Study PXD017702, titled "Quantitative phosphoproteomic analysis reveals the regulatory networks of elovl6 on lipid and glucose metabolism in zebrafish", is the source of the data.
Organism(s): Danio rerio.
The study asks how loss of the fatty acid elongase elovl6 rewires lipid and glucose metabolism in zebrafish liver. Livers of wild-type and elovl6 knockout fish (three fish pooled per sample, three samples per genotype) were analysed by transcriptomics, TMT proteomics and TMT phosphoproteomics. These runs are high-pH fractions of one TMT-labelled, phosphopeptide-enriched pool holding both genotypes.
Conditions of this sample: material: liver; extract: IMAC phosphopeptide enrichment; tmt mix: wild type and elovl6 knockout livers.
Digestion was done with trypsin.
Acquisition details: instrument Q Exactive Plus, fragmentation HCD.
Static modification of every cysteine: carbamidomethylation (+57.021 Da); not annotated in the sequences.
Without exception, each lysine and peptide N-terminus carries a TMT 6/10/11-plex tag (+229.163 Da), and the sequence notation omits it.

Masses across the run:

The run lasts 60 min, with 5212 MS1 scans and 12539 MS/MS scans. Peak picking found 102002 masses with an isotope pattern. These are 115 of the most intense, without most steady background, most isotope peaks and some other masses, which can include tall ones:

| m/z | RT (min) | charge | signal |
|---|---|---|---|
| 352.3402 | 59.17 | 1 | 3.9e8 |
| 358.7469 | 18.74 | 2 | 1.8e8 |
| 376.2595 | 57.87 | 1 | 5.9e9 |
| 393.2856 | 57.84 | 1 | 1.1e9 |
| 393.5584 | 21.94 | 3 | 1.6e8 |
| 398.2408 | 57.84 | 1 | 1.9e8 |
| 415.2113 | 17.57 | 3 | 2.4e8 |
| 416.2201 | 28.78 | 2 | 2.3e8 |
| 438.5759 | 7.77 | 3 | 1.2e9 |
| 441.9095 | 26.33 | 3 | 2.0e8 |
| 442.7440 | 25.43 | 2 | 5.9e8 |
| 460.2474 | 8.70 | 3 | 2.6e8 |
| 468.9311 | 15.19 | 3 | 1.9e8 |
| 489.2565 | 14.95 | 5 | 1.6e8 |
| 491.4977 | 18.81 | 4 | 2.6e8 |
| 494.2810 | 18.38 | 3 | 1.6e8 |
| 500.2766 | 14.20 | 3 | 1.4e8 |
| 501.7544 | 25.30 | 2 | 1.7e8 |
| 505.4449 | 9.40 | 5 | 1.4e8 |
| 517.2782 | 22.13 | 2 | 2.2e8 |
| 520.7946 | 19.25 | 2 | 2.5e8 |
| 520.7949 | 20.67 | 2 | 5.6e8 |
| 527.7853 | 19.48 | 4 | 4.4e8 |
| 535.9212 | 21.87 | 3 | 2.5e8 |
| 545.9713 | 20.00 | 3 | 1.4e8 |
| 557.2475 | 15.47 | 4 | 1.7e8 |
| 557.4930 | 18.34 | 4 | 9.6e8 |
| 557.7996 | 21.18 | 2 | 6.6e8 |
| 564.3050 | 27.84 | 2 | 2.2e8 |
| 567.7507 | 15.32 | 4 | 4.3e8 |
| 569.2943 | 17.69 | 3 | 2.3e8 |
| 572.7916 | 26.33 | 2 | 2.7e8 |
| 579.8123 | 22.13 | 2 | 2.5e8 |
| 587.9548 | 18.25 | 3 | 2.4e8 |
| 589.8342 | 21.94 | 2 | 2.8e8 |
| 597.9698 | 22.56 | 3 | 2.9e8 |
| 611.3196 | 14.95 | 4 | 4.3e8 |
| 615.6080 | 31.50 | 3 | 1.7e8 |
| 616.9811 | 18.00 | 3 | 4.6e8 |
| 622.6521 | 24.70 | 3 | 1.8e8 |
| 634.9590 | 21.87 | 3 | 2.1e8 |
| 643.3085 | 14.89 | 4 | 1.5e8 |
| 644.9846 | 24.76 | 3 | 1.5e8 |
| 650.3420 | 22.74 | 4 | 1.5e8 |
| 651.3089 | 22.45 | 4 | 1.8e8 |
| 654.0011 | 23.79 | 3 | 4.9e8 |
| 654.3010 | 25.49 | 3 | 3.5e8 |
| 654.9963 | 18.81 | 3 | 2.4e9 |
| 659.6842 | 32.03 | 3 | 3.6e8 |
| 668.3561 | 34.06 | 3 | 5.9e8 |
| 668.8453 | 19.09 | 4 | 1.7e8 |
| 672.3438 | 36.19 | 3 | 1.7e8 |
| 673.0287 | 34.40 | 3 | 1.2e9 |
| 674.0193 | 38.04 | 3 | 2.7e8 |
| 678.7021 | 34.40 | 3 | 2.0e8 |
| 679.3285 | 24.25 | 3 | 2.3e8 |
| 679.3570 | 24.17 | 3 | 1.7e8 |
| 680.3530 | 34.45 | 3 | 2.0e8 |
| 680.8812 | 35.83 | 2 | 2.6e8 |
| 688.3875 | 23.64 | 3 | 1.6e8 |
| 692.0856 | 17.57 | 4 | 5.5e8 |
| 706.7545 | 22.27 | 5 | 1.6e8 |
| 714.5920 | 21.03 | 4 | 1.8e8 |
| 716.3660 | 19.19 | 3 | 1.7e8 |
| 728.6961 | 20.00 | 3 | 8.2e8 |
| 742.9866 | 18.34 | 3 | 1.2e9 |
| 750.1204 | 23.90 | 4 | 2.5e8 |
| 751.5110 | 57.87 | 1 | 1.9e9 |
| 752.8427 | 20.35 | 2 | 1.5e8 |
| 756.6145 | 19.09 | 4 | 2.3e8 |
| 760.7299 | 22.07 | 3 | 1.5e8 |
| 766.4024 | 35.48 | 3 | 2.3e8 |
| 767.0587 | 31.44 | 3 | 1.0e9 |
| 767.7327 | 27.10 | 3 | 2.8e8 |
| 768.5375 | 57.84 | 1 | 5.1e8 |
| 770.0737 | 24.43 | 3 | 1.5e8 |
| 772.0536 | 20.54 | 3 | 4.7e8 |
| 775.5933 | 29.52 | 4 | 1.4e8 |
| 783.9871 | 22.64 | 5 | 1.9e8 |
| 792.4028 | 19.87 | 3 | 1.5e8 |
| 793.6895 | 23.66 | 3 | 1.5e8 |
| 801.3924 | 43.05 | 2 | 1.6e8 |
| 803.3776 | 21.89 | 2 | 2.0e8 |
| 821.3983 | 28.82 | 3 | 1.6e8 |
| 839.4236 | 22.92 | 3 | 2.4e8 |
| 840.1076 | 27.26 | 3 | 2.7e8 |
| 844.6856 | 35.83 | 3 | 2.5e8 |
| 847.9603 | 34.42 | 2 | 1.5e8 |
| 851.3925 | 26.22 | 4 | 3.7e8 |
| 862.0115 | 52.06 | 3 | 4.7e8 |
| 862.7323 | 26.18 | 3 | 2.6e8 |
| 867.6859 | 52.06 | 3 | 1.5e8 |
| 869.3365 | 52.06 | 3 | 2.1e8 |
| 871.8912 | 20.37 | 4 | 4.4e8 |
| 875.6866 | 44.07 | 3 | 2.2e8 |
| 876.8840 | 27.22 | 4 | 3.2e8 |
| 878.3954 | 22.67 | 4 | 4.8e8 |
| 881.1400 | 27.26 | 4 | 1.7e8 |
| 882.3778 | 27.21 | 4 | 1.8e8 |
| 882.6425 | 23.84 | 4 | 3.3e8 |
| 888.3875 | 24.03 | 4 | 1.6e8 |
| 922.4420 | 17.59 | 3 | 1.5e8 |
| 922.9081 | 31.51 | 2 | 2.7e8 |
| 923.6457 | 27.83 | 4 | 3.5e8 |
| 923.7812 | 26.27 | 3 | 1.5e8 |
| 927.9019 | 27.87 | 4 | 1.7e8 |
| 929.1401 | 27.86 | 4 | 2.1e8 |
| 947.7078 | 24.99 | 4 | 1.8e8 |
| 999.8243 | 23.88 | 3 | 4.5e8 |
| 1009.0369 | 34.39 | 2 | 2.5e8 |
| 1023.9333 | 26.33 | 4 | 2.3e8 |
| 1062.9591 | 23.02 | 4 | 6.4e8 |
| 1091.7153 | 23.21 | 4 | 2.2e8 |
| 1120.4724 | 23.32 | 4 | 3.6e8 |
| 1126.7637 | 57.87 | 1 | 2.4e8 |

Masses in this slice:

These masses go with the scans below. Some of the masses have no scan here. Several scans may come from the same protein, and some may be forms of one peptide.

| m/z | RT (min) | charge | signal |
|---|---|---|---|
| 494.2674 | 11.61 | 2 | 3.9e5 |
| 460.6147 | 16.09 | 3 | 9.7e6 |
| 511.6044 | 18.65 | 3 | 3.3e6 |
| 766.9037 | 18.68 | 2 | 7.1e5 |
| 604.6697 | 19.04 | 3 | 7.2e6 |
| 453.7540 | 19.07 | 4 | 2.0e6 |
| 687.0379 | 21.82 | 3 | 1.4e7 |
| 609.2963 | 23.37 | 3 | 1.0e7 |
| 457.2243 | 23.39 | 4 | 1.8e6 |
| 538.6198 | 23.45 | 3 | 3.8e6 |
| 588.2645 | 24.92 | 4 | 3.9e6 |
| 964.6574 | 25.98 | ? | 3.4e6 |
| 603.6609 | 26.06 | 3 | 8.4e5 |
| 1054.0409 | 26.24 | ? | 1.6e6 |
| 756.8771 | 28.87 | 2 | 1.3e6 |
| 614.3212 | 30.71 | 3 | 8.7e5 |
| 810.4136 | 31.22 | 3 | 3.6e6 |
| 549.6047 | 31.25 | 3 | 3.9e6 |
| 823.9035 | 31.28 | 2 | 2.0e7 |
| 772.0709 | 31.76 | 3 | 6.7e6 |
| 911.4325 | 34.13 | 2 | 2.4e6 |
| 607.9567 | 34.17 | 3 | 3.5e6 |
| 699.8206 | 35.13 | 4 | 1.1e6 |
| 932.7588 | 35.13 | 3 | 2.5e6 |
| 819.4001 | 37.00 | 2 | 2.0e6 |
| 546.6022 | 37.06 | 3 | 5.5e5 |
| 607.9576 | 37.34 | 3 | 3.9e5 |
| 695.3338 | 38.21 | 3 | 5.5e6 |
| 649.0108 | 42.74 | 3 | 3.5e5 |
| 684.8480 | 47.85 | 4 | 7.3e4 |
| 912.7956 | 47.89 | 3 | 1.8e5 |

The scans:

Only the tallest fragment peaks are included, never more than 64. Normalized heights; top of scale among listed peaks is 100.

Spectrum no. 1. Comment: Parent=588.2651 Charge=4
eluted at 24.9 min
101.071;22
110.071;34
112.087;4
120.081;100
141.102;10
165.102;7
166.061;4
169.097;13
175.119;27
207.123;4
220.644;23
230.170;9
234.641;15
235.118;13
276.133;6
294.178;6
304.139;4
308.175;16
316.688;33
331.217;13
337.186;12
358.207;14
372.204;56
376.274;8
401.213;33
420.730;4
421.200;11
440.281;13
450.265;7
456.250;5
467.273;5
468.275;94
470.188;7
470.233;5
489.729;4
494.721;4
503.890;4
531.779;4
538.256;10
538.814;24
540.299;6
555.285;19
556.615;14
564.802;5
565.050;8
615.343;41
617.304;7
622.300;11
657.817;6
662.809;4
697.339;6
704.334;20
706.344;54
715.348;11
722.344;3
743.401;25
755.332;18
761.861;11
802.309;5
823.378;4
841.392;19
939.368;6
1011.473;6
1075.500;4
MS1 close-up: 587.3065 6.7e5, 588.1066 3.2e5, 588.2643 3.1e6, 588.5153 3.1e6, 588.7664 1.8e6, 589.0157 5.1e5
Peak assignments: {"Imm-F": 120.081, "b2": 468.275, "b4(2+)": 372.204, "b10(2+)": 706.344, "b3": 615.343, "Imm-H": 110.071, "y3": 401.213, "y1": 175.119, "b4": 743.401, "Imm-Q": 101.071, "y6-H3PO4": 704.334, "y7-H3PO4": 841.392, "y13-H3PO4(2+)": 755.332, "b3(2+)": 308.175, "b2(2+)": 234.641, "int PA": 169.097, "int PH": 235.118, "b1": 331.217, "a2": 440.281, "y7-H3PO4(2+)": 421.200, "int PA-CO": 141.102, "y9-H3PO4(2+)": 538.256, "intact tag": 230.170, "b2-H2O": 450.265, "y5-H3PO4": 617.304, "y7(2+)": 470.188, "int FQ": 276.133, "b10-H2O(2+)": 697.339, "y7": 939.368, "b8-H3PO4(2+)": 540.299, "b6(2+)": 456.250, "y4-H3PO4": 470.233, "y6": 802.309, "b5(2+)": 420.730, "y8-H3PO4(2+)": 489.729, "int PH-CO": 207.123, "y9-H3PO4": 1075.500, "Imm-R-NH3": 112.087}
Putative peptide: THFQPAVS(+79.97)PHHSFS(+79.97)PER - 98%

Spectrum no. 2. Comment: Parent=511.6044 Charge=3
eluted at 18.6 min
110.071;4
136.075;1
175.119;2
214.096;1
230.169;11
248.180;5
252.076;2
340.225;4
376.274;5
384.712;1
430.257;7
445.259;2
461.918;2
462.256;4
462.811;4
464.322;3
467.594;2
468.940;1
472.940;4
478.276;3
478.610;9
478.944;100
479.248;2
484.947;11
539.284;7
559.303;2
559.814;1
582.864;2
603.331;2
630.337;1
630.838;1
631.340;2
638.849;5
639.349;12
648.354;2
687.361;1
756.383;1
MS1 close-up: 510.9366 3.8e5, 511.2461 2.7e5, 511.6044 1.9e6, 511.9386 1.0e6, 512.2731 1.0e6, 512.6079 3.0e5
Peak assignments: {"parent-H3PO4(3+)": 478.944, "intact tag": 230.169, "y1": 376.274, "y3(2+)": 340.225, "b4": 559.303, "b3": 445.259, "b6-H3PO4": 756.383, "y8-H3PO4(2+)": 559.814, "b5": 687.361}
Putative peptide: SGANQS(+79.97)FRK - 99%

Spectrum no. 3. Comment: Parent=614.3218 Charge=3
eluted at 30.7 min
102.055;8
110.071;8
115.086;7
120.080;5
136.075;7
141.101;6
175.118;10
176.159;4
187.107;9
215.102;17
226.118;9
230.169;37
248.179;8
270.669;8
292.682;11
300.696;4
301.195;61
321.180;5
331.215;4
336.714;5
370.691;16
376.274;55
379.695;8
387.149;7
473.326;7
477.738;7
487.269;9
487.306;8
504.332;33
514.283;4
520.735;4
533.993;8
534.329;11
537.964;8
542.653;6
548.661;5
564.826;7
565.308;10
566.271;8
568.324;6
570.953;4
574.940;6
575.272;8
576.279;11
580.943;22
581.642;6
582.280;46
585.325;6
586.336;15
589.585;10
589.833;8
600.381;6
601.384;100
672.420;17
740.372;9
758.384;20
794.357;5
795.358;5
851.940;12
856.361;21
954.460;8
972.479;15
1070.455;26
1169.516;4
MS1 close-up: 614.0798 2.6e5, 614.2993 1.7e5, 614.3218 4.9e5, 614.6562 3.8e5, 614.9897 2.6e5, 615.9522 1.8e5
Peak assignments: {"y3": 601.384, "y3(2+)": 301.195, "y1": 376.274, "intact tag": 230.169, "y2": 504.332, "b8": 1070.455, "b6": 856.361, "b6-H3PO4": 758.384, "int DV": 215.102, "y4": 672.420, "b8-H3PO4": 972.479, "b4-H3PO4": 586.336, "y3-NH3(2+)": 292.682, "int DV-CO": 187.107, "b3-H3PO4": 487.269, "int PQ": 226.118, "y2-NH3": 487.306, "int GDVD": 387.149, "y4(2+)": 336.714, "b9": 1169.516, "b1": 331.215}
Putative peptide: TSS(+79.97)VGDVDVAPQK - 50%; alternatively TS(+79.97)SVGDVDVAPQK - 45%

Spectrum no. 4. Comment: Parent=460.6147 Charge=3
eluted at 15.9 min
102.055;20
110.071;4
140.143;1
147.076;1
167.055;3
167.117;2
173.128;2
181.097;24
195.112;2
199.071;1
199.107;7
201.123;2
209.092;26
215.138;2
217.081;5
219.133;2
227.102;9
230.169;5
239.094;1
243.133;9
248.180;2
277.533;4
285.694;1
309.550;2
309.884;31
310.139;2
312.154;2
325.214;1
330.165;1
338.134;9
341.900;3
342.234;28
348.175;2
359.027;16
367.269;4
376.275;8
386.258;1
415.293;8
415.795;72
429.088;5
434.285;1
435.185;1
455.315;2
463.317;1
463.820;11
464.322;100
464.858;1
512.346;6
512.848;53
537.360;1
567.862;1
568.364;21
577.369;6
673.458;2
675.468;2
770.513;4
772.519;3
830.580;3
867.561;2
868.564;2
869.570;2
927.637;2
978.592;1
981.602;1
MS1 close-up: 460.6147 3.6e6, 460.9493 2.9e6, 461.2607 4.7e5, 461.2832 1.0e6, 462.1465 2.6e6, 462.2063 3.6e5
Peak assignments: none made
Putative peptide: unknown

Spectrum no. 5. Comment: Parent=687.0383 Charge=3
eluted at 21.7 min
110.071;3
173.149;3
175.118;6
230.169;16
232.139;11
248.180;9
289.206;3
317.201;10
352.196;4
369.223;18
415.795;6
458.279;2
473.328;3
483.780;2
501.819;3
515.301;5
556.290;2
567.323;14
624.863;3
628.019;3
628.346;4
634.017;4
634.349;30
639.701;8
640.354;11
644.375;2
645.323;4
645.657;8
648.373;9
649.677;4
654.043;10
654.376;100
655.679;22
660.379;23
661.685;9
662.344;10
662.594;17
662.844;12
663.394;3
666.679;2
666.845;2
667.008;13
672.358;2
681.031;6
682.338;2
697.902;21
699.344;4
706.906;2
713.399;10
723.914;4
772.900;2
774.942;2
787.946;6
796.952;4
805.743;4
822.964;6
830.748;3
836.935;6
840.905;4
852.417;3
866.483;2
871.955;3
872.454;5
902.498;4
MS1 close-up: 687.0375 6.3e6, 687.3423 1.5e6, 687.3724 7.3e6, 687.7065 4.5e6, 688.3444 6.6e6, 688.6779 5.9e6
Peak assignments: {"parent-H3PO4(3+)": 654.376, "b10-H3PO4(2+)": 697.902, "y3": 369.223, "intact tag": 230.169, "y5": 567.323, "b5": 713.399, "b1": 317.201, "parent-H2O(3+)": 681.031, "b12-H2O(2+)": 836.935, "y14-H3PO4(2+)": 822.964, "y1": 175.118, "b3": 515.301, "y14(2+) isotope": 872.454, "b12-H3PO4(2+)": 796.952, "y3-NH3": 352.196, "y12-H3PO4(2+)": 723.914, "y10-H3PO4(2+)": 624.863, "b9(2+)": 663.394, "a1": 289.206, "y14(2+)": 871.955, "y12(2+)": 772.900}
Putative peptide: SPTPTPASKS(+79.97)PTPPR - 95%

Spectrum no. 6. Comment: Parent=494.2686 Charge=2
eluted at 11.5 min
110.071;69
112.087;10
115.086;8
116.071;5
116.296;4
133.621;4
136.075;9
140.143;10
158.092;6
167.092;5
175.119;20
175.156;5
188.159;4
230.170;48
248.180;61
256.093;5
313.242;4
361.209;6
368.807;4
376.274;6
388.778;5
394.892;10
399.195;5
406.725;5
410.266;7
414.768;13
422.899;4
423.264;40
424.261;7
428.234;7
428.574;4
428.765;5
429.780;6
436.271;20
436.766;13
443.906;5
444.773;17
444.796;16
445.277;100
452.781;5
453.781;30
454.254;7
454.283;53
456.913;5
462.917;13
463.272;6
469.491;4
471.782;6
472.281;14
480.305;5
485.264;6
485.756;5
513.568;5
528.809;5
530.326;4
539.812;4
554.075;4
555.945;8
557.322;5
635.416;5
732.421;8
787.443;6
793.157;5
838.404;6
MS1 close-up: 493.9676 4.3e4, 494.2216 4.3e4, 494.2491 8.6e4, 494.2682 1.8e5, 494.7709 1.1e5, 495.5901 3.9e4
Peak assignments: none made
Putative peptide: not identified

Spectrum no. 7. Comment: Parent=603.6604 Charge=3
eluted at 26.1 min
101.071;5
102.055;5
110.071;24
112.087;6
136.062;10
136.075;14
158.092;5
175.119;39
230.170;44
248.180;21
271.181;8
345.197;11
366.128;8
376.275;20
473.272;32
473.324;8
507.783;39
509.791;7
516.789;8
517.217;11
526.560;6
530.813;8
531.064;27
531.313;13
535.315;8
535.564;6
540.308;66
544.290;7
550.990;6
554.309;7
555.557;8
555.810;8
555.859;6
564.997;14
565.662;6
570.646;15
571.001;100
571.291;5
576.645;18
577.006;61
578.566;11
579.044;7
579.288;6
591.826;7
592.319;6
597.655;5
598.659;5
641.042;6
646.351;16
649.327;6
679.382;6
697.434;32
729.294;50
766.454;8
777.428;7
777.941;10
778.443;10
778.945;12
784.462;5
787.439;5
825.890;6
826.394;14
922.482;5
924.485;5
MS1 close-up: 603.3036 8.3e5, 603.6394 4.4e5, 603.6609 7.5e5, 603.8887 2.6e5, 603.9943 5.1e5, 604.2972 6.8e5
Peak assignments: {"parent-H3PO4(3+)": 571.001, "intact tag": 230.170, "y1": 175.119, "b5-H3PO4(2+)": 507.783, "b4(2+)": 473.272, "y6": 697.434, "y2-NH3": 271.181, "y7-H3PO4": 766.454, "b7-H3PO4(2+)": 591.826, "Imm-R-NH3": 112.087, "y1-NH3": 158.092, "Imm-E": 102.055, "Imm-Q": 101.071, "parent-H2O(3+)": 597.655}
Putative peptide: EKNDS(+79.97)PAIQLR - 90%

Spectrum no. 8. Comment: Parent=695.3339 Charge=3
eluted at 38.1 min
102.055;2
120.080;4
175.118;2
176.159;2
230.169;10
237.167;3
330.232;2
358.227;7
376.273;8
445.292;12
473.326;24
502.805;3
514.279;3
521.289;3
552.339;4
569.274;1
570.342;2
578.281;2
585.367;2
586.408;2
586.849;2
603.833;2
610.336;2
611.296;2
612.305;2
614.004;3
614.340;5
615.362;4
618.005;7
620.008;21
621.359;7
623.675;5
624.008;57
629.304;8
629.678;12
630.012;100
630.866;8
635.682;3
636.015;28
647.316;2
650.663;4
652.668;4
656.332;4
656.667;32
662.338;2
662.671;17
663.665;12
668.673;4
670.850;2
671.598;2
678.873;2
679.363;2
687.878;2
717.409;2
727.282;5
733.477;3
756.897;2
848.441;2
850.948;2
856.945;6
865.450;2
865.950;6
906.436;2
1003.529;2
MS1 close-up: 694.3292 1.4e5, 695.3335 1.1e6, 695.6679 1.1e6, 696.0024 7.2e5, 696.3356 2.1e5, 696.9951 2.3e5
Peak assignments: {"y2": 473.326, "parent-H3PO4(3+)": 662.671, "y5(2+)": 445.292, "intact tag": 230.169, "y1": 376.273, "b4-H3PO4": 629.304, "b1": 358.227, "b4": 727.282, "y7(2+)": 552.339, "Imm-F": 120.080, "y6(2+)": 502.805, "y2(2+)": 237.167, "y4": 733.477, "b3-H3PO4": 514.279, "y3": 586.408, "a1": 330.232, "y8-H3PO4(2+)": 586.849, "y10-H3PO4(2+)": 687.878}
Putative peptide: QSS(+79.97)DSS(+79.97)VDRFIPK - 45%; alternatively QS(+79.97)SDSS(+79.97)VDRFIPK - 40%; alternatively QS(+79.97)SDS(+79.97)SVDRFIPK - 5%; alternatively QSS(+79.97)DS(+79.97)SVDRFIPK - 5%

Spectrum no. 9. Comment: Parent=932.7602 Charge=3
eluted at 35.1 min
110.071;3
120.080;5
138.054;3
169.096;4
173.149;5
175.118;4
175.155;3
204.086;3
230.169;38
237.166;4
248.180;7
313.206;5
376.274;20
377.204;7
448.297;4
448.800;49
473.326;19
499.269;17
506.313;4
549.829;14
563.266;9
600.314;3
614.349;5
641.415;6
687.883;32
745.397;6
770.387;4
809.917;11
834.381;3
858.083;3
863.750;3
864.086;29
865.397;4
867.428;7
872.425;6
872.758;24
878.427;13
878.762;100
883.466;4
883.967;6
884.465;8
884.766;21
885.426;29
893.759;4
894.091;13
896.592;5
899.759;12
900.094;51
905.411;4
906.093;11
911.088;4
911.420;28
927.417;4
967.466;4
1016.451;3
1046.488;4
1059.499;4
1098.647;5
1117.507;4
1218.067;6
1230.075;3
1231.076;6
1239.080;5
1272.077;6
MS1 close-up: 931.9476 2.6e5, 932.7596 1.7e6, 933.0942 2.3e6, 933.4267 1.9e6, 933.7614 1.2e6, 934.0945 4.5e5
Peak assignments: {"parent-H3PO4(3+)": 900.094, "y3(2+)": 448.800, "intact tag": 230.169, "y7(2+)": 687.883, "parent-CH4SO(3+)": 911.420, "y1": 376.274, "b3-CH4SO": 499.269, "y5(2+)": 549.829, "y9(2+)": 809.917, "b3": 563.266, "y10(2+)": 867.428, "b1": 377.204, "y8(2+)": 745.397, "y3": 896.592, "Imm-F": 120.080, "y5": 1098.647, "y6(2+)": 614.349, "y4(2+)": 506.313, "y12-H3PO4(2+)": 967.466, "b4-CH4SO": 600.314, "b6-H3PO4": 834.381, "y12(2+)": 1016.451}
Putative peptide: M(+15.99)ADTTS(+79.97)MDEDFESDYKK - 85%; alternatively M(+15.99)ADT(+79.97)TSMDEDFESDYKK - 10%; alternatively M(+15.99)ADTT(+79.97)SMDEDFESDYKK - 5%

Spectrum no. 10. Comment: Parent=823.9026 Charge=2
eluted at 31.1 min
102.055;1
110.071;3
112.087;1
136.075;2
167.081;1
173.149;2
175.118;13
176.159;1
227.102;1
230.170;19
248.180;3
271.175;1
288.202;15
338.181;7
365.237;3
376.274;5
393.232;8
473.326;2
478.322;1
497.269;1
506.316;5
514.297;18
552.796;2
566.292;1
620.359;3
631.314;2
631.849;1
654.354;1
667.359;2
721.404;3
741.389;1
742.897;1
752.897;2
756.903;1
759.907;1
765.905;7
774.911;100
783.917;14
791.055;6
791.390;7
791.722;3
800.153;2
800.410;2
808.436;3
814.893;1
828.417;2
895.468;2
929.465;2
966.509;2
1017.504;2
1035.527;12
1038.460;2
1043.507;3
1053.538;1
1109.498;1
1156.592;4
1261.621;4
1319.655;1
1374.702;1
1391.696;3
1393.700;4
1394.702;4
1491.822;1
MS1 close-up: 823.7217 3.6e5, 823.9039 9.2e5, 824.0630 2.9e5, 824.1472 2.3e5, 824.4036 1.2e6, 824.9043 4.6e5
Peak assignments: {"parent-H3PO4(2+)": 774.911, "intact tag": 230.170, "y4": 514.297, "y2": 288.202, "y1": 175.118, "b8-H3PO4": 1035.527, "b1": 393.232, "b2": 506.316, "y11-H3PO4": 1156.592, "b10-H3PO4": 1261.621, "b3": 620.359, "a1": 365.237, "y10-H3PO4": 1043.507, "b5": 808.436, "b4": 721.404, "b6": 895.468, "y9-H3PO4": 929.465, "y8-H3PO4": 828.417, "b7": 966.509, "Imm-Y": 136.075, "b11-H3PO4": 1374.702, "Imm-R-NH3": 112.087, "y2-NH3": 271.175, "int PE": 227.102, "parent-H2O(2+)": 814.893, "y4-NH3": 497.269, "Imm-E": 102.055, "y7-H3PO4": 741.389, "a2": 478.322, "y6-H3PO4": 654.354}
Putative peptide: YLNTSSAS(+79.97)PELR - 99%

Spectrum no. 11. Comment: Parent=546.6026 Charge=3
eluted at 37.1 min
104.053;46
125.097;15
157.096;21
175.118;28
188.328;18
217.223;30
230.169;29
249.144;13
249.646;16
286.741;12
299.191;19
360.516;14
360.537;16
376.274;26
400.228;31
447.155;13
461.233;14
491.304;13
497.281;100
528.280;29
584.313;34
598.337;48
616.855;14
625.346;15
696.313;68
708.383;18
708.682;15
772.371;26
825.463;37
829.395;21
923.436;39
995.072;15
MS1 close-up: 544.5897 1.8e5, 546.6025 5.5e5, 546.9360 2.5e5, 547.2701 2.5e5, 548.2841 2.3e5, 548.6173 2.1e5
Peak assignments: {"y4": 497.281, "b4": 696.313, "b4-H3PO4": 598.337, "Imm-M": 104.053, "b7": 923.436, "b7-H3PO4": 825.463, "y5": 584.313, "y3": 400.228, "intact tag": 230.169, "y1": 175.118, "y7": 772.371, "y8": 829.395, "y4(2+)": 249.144}
Putative peptide: S(+79.97)IADLGGMSPPQR - 99%

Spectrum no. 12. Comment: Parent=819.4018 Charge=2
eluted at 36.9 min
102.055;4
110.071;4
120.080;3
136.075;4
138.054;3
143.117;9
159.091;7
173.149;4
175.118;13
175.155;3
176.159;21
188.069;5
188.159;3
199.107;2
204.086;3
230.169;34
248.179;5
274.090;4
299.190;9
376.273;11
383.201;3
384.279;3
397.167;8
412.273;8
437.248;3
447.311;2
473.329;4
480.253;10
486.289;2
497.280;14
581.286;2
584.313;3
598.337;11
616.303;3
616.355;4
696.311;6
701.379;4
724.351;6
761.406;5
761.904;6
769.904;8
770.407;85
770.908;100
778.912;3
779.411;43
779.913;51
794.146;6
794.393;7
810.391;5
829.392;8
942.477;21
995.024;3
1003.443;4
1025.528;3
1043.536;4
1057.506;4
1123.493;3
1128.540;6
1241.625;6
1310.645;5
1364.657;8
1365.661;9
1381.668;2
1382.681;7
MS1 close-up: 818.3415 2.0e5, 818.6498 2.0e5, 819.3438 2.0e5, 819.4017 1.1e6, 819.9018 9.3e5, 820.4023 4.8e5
Same neutral mass as scan 11, in a different charge state and at about the same time. Shared peaks include scan 11's b4, y1, y4, y5 and y8.
Peak assignments: {"parent-H3PO4(2+) isotope": 770.908, "parent-H3PO4(2+)": 770.407, "intact tag": 230.169, "y9": 942.477, "y4": 497.280, "y1": 175.118, "b4-H3PO4": 598.337, "y4-NH3": 480.253, "b1": 397.167, "b2-H3PO4": 412.273, "y8": 829.392, "y11": 1128.540, "b4": 696.311, "y12": 1241.625, "parent-H2O(2+)": 810.391, "b9-H3PO4": 1043.536, "y10": 1057.506, "y5": 584.313, "b9-H2O": 1123.493, "y3-NH3": 383.201, "b3": 581.286}
Putative peptide: S(+79.97)IADLGGMSPPQR - 99%

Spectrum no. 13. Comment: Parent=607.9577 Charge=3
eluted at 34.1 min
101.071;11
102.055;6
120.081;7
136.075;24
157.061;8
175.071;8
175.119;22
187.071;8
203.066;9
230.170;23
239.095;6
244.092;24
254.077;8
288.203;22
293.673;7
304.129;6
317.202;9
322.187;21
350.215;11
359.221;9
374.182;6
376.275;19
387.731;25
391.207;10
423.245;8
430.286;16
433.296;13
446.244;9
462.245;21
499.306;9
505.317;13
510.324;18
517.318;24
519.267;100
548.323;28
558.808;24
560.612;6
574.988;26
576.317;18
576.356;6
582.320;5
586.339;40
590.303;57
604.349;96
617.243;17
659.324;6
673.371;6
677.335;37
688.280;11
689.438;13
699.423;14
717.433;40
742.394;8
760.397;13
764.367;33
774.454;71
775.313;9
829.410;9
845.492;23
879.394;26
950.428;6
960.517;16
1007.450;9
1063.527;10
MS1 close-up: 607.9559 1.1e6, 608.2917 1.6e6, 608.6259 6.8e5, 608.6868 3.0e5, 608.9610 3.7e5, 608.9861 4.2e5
Peak assignments: {"y5-H3PO4": 519.267, "b4": 604.349, "b6": 774.454, "y6-H3PO4": 590.303, "b4-H2O": 586.339, "b5": 717.433, "y7-H3PO4": 677.335, "y8-H3PO4": 764.367, "y9-H3PO4": 879.394, "b3": 517.318, "int GAD": 244.092, "intact tag": 230.170, "b7": 845.492, "y1": 175.119, "y2": 322.187, "y4-H3PO4": 462.245, "y5": 617.243, "b2": 430.286, "b8": 960.517, "b5-H2O": 699.423, "a5": 689.438, "y6": 688.280, "y3-H3PO4": 391.207, "int DS": 203.066, "y7": 775.313, "y11-H3PO4": 1007.450, "b1": 317.202, "b3-H2O": 499.306, "int AD": 187.071, "int SS-H2O": 157.061, "int SS": 175.071, "Imm-F": 120.081, "a4": 576.356, "y10-H3PO4": 950.428}
Putative peptide: SISSLGADSSAGAS(+79.97)FR - 99%

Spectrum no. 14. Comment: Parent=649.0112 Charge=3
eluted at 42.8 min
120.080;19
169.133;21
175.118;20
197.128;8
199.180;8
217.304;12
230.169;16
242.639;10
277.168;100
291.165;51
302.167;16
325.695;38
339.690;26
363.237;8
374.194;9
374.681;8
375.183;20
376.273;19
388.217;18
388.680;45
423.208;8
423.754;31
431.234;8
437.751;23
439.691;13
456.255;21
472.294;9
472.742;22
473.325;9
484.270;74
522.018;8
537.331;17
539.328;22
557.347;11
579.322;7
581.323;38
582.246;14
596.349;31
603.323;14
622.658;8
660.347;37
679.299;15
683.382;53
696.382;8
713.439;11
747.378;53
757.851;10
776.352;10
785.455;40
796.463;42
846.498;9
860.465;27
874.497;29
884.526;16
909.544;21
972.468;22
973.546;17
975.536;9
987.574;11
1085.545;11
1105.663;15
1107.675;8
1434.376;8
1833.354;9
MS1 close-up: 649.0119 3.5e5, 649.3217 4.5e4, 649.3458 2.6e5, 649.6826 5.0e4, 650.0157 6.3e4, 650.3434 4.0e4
Peak assignments: {"b3-H3PO4": 484.270, "y7-CH4SO": 683.382, "y7": 747.378, "y8-CH4SO": 796.463, "b4-H3PO4": 581.323, "y6": 660.347, "y6-CH4SO": 596.349, "b7-H3PO4": 874.497, "y8": 860.465, "b7": 972.468, "y5-CH4SO": 539.328, "y9-CH4SO": 909.544, "y1": 175.118, "y9": 973.546, "intact tag": 230.169, "y5(2+)": 302.167, "b4": 679.299, "y11-CH4SO": 1105.663, "y5": 603.323, "b3": 582.246, "b8": 1085.545, "b8-H3PO4": 987.574, "b5": 776.352, "y7(2+)": 374.194}
Putative peptide: NAS(+79.97)PPPVILSGPM(+15.99)ALR - 99%

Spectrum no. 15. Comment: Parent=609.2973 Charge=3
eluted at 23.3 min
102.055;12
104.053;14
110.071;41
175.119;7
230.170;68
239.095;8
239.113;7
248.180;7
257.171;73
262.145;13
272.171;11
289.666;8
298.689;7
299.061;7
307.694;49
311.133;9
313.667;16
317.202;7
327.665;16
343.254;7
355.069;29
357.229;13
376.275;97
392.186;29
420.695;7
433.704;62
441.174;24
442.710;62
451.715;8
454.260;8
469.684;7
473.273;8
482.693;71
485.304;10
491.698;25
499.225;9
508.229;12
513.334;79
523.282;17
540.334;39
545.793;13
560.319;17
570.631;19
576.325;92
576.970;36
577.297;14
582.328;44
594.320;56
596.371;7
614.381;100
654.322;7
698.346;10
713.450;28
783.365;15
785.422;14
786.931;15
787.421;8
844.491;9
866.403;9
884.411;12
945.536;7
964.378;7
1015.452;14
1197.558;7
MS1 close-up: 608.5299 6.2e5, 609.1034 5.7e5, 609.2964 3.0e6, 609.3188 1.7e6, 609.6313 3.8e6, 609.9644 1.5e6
Peak assignments: {"y3": 614.381, "y1": 376.275, "y2": 513.334, "y2(2+)": 257.171, "b6-H2O(2+)": 482.693, "intact tag": 230.170, "b6-H3PO4(2+)": 442.710, "y3(2+)": 307.694, "Imm-H": 110.071, "b5-H3PO4(2+)": 392.186, "y4": 713.450, "b6(2+)": 491.698, "b5(2+)": 441.174, "b3-H3PO4": 523.282, "b4-H3PO4(2+)": 327.665, "b5-H3PO4": 783.365, "b7-H3PO4": 1015.452, "Imm-M": 104.053, "y4(2+)": 357.229, "b3-H3PO4(2+)": 262.145, "b7-H3PO4(2+)": 508.229, "Imm-E": 102.055, "b6-H3PO4": 884.411, "y5": 844.491, "b3(2+)": 311.133, "b2": 454.260, "y6(2+)": 473.273, "y6": 945.536, "b4-H3PO4": 654.322, "int TH": 239.113, "y3-H2O(2+)": 298.689, "b6-H2O": 964.378, "y3-H2O": 596.371, "b1": 317.202}
Putative peptide: SHS(+79.97)METMVTHK - 90%; alternatively S(+79.97)HSMETMVTHK - 5%

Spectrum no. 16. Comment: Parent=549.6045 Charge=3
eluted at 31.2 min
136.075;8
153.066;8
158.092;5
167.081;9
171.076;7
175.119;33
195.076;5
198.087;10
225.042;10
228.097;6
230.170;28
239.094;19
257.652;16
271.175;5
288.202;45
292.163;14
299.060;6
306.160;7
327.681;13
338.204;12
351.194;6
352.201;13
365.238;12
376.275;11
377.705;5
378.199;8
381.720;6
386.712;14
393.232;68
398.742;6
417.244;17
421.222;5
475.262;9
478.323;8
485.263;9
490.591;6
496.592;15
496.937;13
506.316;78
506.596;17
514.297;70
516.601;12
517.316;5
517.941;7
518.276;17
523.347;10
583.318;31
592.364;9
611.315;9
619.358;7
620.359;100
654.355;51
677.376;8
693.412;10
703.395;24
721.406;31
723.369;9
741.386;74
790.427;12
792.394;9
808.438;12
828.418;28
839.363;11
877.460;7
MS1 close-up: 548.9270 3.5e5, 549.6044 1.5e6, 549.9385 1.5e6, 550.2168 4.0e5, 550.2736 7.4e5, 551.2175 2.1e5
The same neutral mass as scan 10, at another charge and at about the same time. Recurring here: scan 10's b1, b2, b3, b4, b5, y1, y2 and y4.
Peak assignments: {"b3": 620.359, "b2": 506.316, "y7-H3PO4": 741.386, "y4": 514.297, "b1": 393.232, "y6-H3PO4": 654.355, "y2": 288.202, "y1": 175.119, "b4": 721.406, "y5-H3PO4": 583.318, "intact tag": 230.170, "y8-H3PO4": 828.418, "b4-H2O": 703.395, "y3": 417.244, "y4(2+)": 257.652, "y5-H3PO4(2+)": 292.163, "y6-H3PO4(2+)": 327.681, "a1": 365.238, "b5-H2O": 790.427, "b5": 808.438, "y7": 839.363, "a4": 693.412, "a3": 592.364, "a2": 478.323, "Imm-Y": 136.075, "b6-H2O": 877.460, "y1-NH3": 158.092, "y2-NH3": 271.175}
Putative peptide: YLNTSSAS(+79.97)PELR - 99%

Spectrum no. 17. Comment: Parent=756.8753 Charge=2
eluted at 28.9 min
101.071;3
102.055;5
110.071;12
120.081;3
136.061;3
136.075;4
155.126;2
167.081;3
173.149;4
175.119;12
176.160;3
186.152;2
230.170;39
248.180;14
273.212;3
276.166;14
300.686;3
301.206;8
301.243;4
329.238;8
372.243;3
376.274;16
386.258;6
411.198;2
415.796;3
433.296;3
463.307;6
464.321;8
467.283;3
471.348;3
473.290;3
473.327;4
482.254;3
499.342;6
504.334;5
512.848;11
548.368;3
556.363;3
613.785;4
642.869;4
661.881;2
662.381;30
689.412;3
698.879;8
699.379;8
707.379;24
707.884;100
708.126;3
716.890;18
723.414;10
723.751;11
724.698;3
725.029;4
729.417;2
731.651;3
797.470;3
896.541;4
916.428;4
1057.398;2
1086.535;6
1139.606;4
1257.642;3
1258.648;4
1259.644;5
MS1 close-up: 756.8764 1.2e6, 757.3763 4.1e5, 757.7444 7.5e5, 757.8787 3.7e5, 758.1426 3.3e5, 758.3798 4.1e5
Peak assignments: {"parent-H3PO4(2+)": 707.884, "intact tag": 230.170, "y2": 276.166, "y1": 175.119, "b1": 329.238, "b3": 499.342, "b2": 386.258, "y11-H3PO4": 1086.535, "y9-H3PO4": 916.428, "a1": 301.243, "b10-H3PO4": 1139.606, "b8": 896.541, "a3": 471.348, "b4": 556.363, "b7": 797.470}
Putative peptide: VGIGPGSVCT(+79.97)TR - 95%

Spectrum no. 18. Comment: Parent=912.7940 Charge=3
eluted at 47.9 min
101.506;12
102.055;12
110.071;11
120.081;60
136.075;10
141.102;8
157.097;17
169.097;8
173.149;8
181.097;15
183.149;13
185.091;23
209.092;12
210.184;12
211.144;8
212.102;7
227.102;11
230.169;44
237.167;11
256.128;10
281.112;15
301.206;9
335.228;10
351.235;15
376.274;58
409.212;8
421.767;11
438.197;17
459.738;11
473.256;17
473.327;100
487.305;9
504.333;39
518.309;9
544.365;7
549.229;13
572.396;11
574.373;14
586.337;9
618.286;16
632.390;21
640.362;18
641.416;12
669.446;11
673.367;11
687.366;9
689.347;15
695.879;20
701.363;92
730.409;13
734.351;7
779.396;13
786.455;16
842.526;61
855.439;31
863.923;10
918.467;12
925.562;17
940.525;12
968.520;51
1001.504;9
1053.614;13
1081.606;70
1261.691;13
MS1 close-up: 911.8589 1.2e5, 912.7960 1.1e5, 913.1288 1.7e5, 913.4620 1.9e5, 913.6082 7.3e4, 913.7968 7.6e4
Peak assignments: {"b5": 701.363, "b9": 1081.606, "y5": 842.526, "y1": 376.274, "b8": 968.520, "intact tag": 230.169, "y2": 504.333, "b7": 855.439, "y3": 632.390, "y9-H3PO4(2+)": 640.362, "y6-H3PO4": 925.562, "b3": 473.256, "y9(2+)": 689.347, "y11-H3PO4(2+)": 779.396, "y7-H3PO4": 1053.614, "b11-H3PO4": 1261.691, "int LP-CO": 183.149, "int PE-H2O": 209.092, "Imm-E": 102.055, "a8": 940.525, "int PE": 227.102, "a5": 673.367, "y5(2+)": 421.767, "b1": 301.206, "b4": 586.337, "y2-NH3": 487.305, "int LP": 211.144}
Putative peptide: AGDLDPGLLPT(+79.97)PEQT(+79.97)PLQQK - 99%

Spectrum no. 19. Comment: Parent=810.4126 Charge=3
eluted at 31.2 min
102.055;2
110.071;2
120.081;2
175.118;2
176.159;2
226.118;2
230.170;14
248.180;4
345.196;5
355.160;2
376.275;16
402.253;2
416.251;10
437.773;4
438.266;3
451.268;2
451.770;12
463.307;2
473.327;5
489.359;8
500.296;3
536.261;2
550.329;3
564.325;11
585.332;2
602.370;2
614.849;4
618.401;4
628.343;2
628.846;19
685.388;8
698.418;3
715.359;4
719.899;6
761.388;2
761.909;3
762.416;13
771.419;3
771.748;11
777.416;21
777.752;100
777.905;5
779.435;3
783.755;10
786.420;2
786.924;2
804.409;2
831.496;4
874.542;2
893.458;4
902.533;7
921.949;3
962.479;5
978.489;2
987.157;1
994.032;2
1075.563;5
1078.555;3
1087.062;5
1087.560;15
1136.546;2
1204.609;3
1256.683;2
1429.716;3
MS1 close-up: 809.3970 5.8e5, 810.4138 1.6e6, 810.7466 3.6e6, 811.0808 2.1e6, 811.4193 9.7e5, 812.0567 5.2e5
Peak assignments: {"parent-H3PO4(3+)": 777.752, "b10-H3PO4(2+)": 777.416, "b7(2+)": 628.846, "y1": 376.275, "intact tag": 230.170, "b4(2+)": 451.770, "b6(2+)": 564.325, "b3(2+)": 416.251, "y2": 489.359, "b8(2+)": 685.388, "b4": 902.533, "b9-H3PO4(2+)": 719.899, "y7-H3PO4": 1075.563, "y6-H3PO4": 962.479, "b1": 345.196, "b3": 831.496, "y3": 618.401, "y5": 893.458, "y10-H3PO4(2+)": 715.359, "y10-H3PO4": 1429.716, "y8-H3PO4": 1204.609, "b5(2+)": 500.296, "b12-H3PO4(2+)": 921.949, "parent-H2O(3+)": 804.409, "y13-H3PO4(2+)": 994.032, "int PQ": 226.118, "b13-H3PO4(2+)": 978.489, "int PQE": 355.160, "b7": 1256.683, "Imm-E": 102.055, "a4": 874.542}
Putative peptide: DKEAPQELS(+79.97)DCELK - 99%

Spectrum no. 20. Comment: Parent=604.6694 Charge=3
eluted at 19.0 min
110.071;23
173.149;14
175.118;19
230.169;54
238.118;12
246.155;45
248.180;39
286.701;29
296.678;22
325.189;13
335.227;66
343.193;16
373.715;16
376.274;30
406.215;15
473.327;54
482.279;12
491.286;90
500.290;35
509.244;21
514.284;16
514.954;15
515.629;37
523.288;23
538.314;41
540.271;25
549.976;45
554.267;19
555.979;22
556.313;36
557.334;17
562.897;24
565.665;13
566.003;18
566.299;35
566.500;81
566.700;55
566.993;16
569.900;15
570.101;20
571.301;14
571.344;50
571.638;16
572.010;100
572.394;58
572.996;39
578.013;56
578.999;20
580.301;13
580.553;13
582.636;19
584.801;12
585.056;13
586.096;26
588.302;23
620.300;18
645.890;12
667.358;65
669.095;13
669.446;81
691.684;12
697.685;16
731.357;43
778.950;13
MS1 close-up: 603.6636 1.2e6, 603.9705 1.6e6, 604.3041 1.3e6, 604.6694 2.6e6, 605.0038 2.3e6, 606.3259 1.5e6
Peak assignments: {"parent-H3PO4(3+)": 572.010, "y4": 669.446, "y4(2+)": 335.227, "y3": 572.394, "intact tag": 230.169, "y1": 376.274, "y3(2+)": 286.701, "b8-H3PO4(2+)": 523.288, "Imm-H": 110.071, "b3-H3PO4(2+)": 296.678, "b5-H3PO4(2+)": 373.715, "b4-H3PO4(2+)": 325.189}
Putative peptide: RHS(+79.97)GPPTTPPVK - 95%

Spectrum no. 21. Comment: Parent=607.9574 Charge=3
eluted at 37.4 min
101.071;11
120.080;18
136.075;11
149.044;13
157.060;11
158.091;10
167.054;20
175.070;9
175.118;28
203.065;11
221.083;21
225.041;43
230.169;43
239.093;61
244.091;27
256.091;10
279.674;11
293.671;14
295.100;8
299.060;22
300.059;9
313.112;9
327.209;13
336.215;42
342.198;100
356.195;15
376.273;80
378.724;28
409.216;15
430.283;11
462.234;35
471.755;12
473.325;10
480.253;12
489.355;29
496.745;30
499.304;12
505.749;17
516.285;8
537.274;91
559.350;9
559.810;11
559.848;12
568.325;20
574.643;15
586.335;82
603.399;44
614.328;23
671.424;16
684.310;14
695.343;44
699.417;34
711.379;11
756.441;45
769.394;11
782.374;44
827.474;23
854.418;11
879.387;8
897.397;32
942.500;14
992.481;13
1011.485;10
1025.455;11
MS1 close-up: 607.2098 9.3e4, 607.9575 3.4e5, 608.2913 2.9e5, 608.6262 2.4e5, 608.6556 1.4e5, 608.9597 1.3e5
Peak assignments: {"y5": 537.274, "b4-H3PO4": 586.335, "b6-H3PO4": 756.441, "y8": 782.374, "y7": 695.343, "intact tag": 230.169, "b5-H3PO4": 699.417, "y9": 897.397, "y1": 175.118, "int GAD": 244.091, "b7-H3PO4": 827.474, "Imm-F": 120.080, "y3": 409.216, "b4": 684.310, "b8-H3PO4": 942.500, "b3-H3PO4": 499.304, "y4": 480.253, "y11": 1025.455, "b2": 430.283, "b6": 854.418, "y1-NH3": 158.091, "y9-H2O": 879.387}
Putative peptide: SIS(+79.97)SLGADSSAGASFR - 85%; alternatively SISS(+79.97)LGADSSAGASFR - 10%; alternatively S(+79.97)ISSLGADSSAGASFR - 5%

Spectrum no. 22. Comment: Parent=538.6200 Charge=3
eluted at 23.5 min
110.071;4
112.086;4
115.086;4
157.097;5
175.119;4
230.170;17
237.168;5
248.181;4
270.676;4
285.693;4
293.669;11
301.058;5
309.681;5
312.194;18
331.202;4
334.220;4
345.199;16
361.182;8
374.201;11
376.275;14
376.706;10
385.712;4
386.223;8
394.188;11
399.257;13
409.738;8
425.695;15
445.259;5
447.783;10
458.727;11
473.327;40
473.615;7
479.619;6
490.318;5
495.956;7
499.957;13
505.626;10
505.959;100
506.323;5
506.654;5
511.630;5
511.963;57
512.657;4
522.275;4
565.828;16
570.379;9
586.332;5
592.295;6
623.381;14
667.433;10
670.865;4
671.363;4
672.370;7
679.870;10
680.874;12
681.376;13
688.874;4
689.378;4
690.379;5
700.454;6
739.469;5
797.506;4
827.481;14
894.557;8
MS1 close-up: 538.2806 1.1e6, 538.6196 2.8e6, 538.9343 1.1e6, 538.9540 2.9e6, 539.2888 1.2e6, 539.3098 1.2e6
Peak assignments: {"parent-H3PO4(3+)": 505.959, "y2": 473.327, "intact tag": 230.170, "b4-H3PO4(2+)": 345.199, "y8(2+)": 565.828, "y6": 827.481, "y1": 376.275, "b4(2+)": 394.188, "b2-H3PO4": 386.223, "y2(2+)": 237.168, "Imm-R-NH3": 112.086, "b8-H3PO4(2+)": 522.275}
Putative peptide: SS(+79.97)FRPGAEPK - 55%; alternatively S(+79.97)SFRPGAEPK - 35%

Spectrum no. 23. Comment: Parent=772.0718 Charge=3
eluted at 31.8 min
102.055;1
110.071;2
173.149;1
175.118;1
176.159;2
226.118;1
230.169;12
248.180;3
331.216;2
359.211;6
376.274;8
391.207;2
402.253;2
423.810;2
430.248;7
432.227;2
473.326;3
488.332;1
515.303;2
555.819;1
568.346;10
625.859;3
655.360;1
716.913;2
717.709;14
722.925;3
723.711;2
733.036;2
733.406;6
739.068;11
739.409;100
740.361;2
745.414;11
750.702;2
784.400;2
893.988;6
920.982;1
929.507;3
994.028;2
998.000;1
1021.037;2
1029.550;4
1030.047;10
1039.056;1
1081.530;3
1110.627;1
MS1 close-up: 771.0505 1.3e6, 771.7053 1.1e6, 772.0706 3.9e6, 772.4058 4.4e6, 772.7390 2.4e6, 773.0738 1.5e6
Peak assignments: {"parent-H3PO4(3+)": 739.409, "intact tag": 230.169, "y5(2+)": 568.346, "y1": 376.274, "b2": 430.248, "y11-H3PO4(2+)": 893.988, "b1": 359.211, "b8-H3PO4": 1081.530, "y12-H3PO4(2+)": 929.507, "y6(2+)": 625.859, "b5": 784.400, "y3(2+)": 423.810, "a2": 402.253, "y8-H3PO4(2+)": 716.913, "a1": 331.216, "y4(2+)": 488.332, "Imm-E": 102.055, "int PQ": 226.118, "b4": 655.360, "b12-H3PO4(2+)": 920.982}
Putative peptide: EAPQELS(+79.97)DCELKK - 99%

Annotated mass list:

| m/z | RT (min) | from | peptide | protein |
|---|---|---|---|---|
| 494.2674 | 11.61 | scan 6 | unlabelled | - |
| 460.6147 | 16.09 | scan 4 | unlabelled | - |
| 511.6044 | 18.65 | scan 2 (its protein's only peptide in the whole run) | SGANQS(+79.97)FRK | rock1 (rests on one peptide) |
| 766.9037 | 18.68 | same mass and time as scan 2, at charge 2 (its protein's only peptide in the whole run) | SGANQS(+79.97)FRK | rock1 (rests on one peptide) |
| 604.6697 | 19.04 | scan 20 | RHS(+79.97)GPPTTPPVK | sin3ab |
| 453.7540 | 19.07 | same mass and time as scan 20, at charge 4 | RHS(+79.97)GPPTTPPVK | sin3ab |
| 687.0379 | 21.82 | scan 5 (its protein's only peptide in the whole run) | SPTPTPASKS(+79.97)PTPPR | myom2a (rests on one peptide) |
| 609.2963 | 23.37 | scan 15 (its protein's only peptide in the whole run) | SHS(+79.97)METMVTHK (site uncertain) | rap1gap2a (rests on one peptide) |
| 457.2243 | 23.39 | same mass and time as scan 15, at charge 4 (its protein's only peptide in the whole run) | SHS(+79.97)METMVTHK (site uncertain) | rap1gap2a (rests on one peptide) |
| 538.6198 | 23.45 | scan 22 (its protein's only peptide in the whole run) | SS(+79.97)FRPGAEPK (site uncertain) | shank3b (rests on one peptide) |
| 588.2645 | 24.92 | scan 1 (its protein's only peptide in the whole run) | THFQPAVS(+79.97)PHHSFS(+79.97)PER | setd5 (rests on one peptide) |
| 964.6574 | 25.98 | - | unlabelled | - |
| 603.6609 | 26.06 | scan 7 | EKNDS(+79.97)PAIQLR | sin3ab |
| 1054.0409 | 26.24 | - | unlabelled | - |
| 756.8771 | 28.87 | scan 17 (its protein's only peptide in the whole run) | VGIGPGSVCT(+79.97)TR | gmpr2 (rests on one peptide) |
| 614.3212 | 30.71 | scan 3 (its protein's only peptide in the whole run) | TSS(+79.97)VGDVDVAPQK (site uncertain) | cdc42bpb (rests on one peptide) |
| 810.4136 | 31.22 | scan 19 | DKEAPQELS(+79.97)DCELK | si:dkey-56m19.5 |
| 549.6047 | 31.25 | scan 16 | YLNTSSAS(+79.97)PELR | sin3ab |
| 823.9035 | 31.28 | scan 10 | YLNTSSAS(+79.97)PELR | sin3ab |
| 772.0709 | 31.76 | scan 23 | EAPQELS(+79.97)DCELKK | si:dkey-56m19.5 |
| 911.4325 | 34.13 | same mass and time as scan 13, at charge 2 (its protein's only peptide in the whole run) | SISSLGADSSAGAS(+79.97)FR | wbp4 (rests on one peptide) |
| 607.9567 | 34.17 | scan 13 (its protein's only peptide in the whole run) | SISSLGADSSAGAS(+79.97)FR | wbp4 (rests on one peptide) |
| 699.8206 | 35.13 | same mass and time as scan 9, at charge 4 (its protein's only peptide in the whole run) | M(+15.99)ADTTS(+79.97)MDEDFESDYKK (site uncertain) | usp32 (rests on one peptide) |
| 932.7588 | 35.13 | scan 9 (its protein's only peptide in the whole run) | M(+15.99)ADTTS(+79.97)MDEDFESDYKK (site uncertain) | usp32 (rests on one peptide) |
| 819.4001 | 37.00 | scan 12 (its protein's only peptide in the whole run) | S(+79.97)IADLGGMSPPQR | dpp10 (rests on one peptide) |
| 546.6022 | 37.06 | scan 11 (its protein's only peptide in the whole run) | S(+79.97)IADLGGMSPPQR | dpp10 (rests on one peptide) |
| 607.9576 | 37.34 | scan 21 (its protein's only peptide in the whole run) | SIS(+79.97)SLGADSSAGASFR (site uncertain) | wbp4 (rests on one peptide) |
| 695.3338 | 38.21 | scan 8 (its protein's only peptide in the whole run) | QSS(+79.97)DSS(+79.97)VDRFIPK (site uncertain) | htt (rests on one peptide) |
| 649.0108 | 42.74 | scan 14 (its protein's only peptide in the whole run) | NAS(+79.97)PPPVILSGPM(+15.99)ALR | kmt2ba (rests on one peptide) |
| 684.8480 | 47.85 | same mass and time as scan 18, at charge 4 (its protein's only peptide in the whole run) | AGDLDPGLLPT(+79.97)PEQT(+79.97)PLQQK | sema6ba (rests on one peptide) |
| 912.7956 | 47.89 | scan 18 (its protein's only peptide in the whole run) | AGDLDPGLLPT(+79.97)PEQT(+79.97)PLQQK | sema6ba (rests on one peptide) |

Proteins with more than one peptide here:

- Scans 7, 10, 16 and 20: 3 peptides of Paired amphipathic helix protein Sin3a (sin3ab, A0A8M3B4C3). These scans cover residues 432-443, 937-947 and 1106-1117 of its 1269 residues.
- Scans 19 and 23: 2 peptides of Uncharacterized protein si:dkey-56m19.5 (si:dkey-56m19.5, A0ACD6B7M3). These scans cover residues 490-504 of its 526 residues.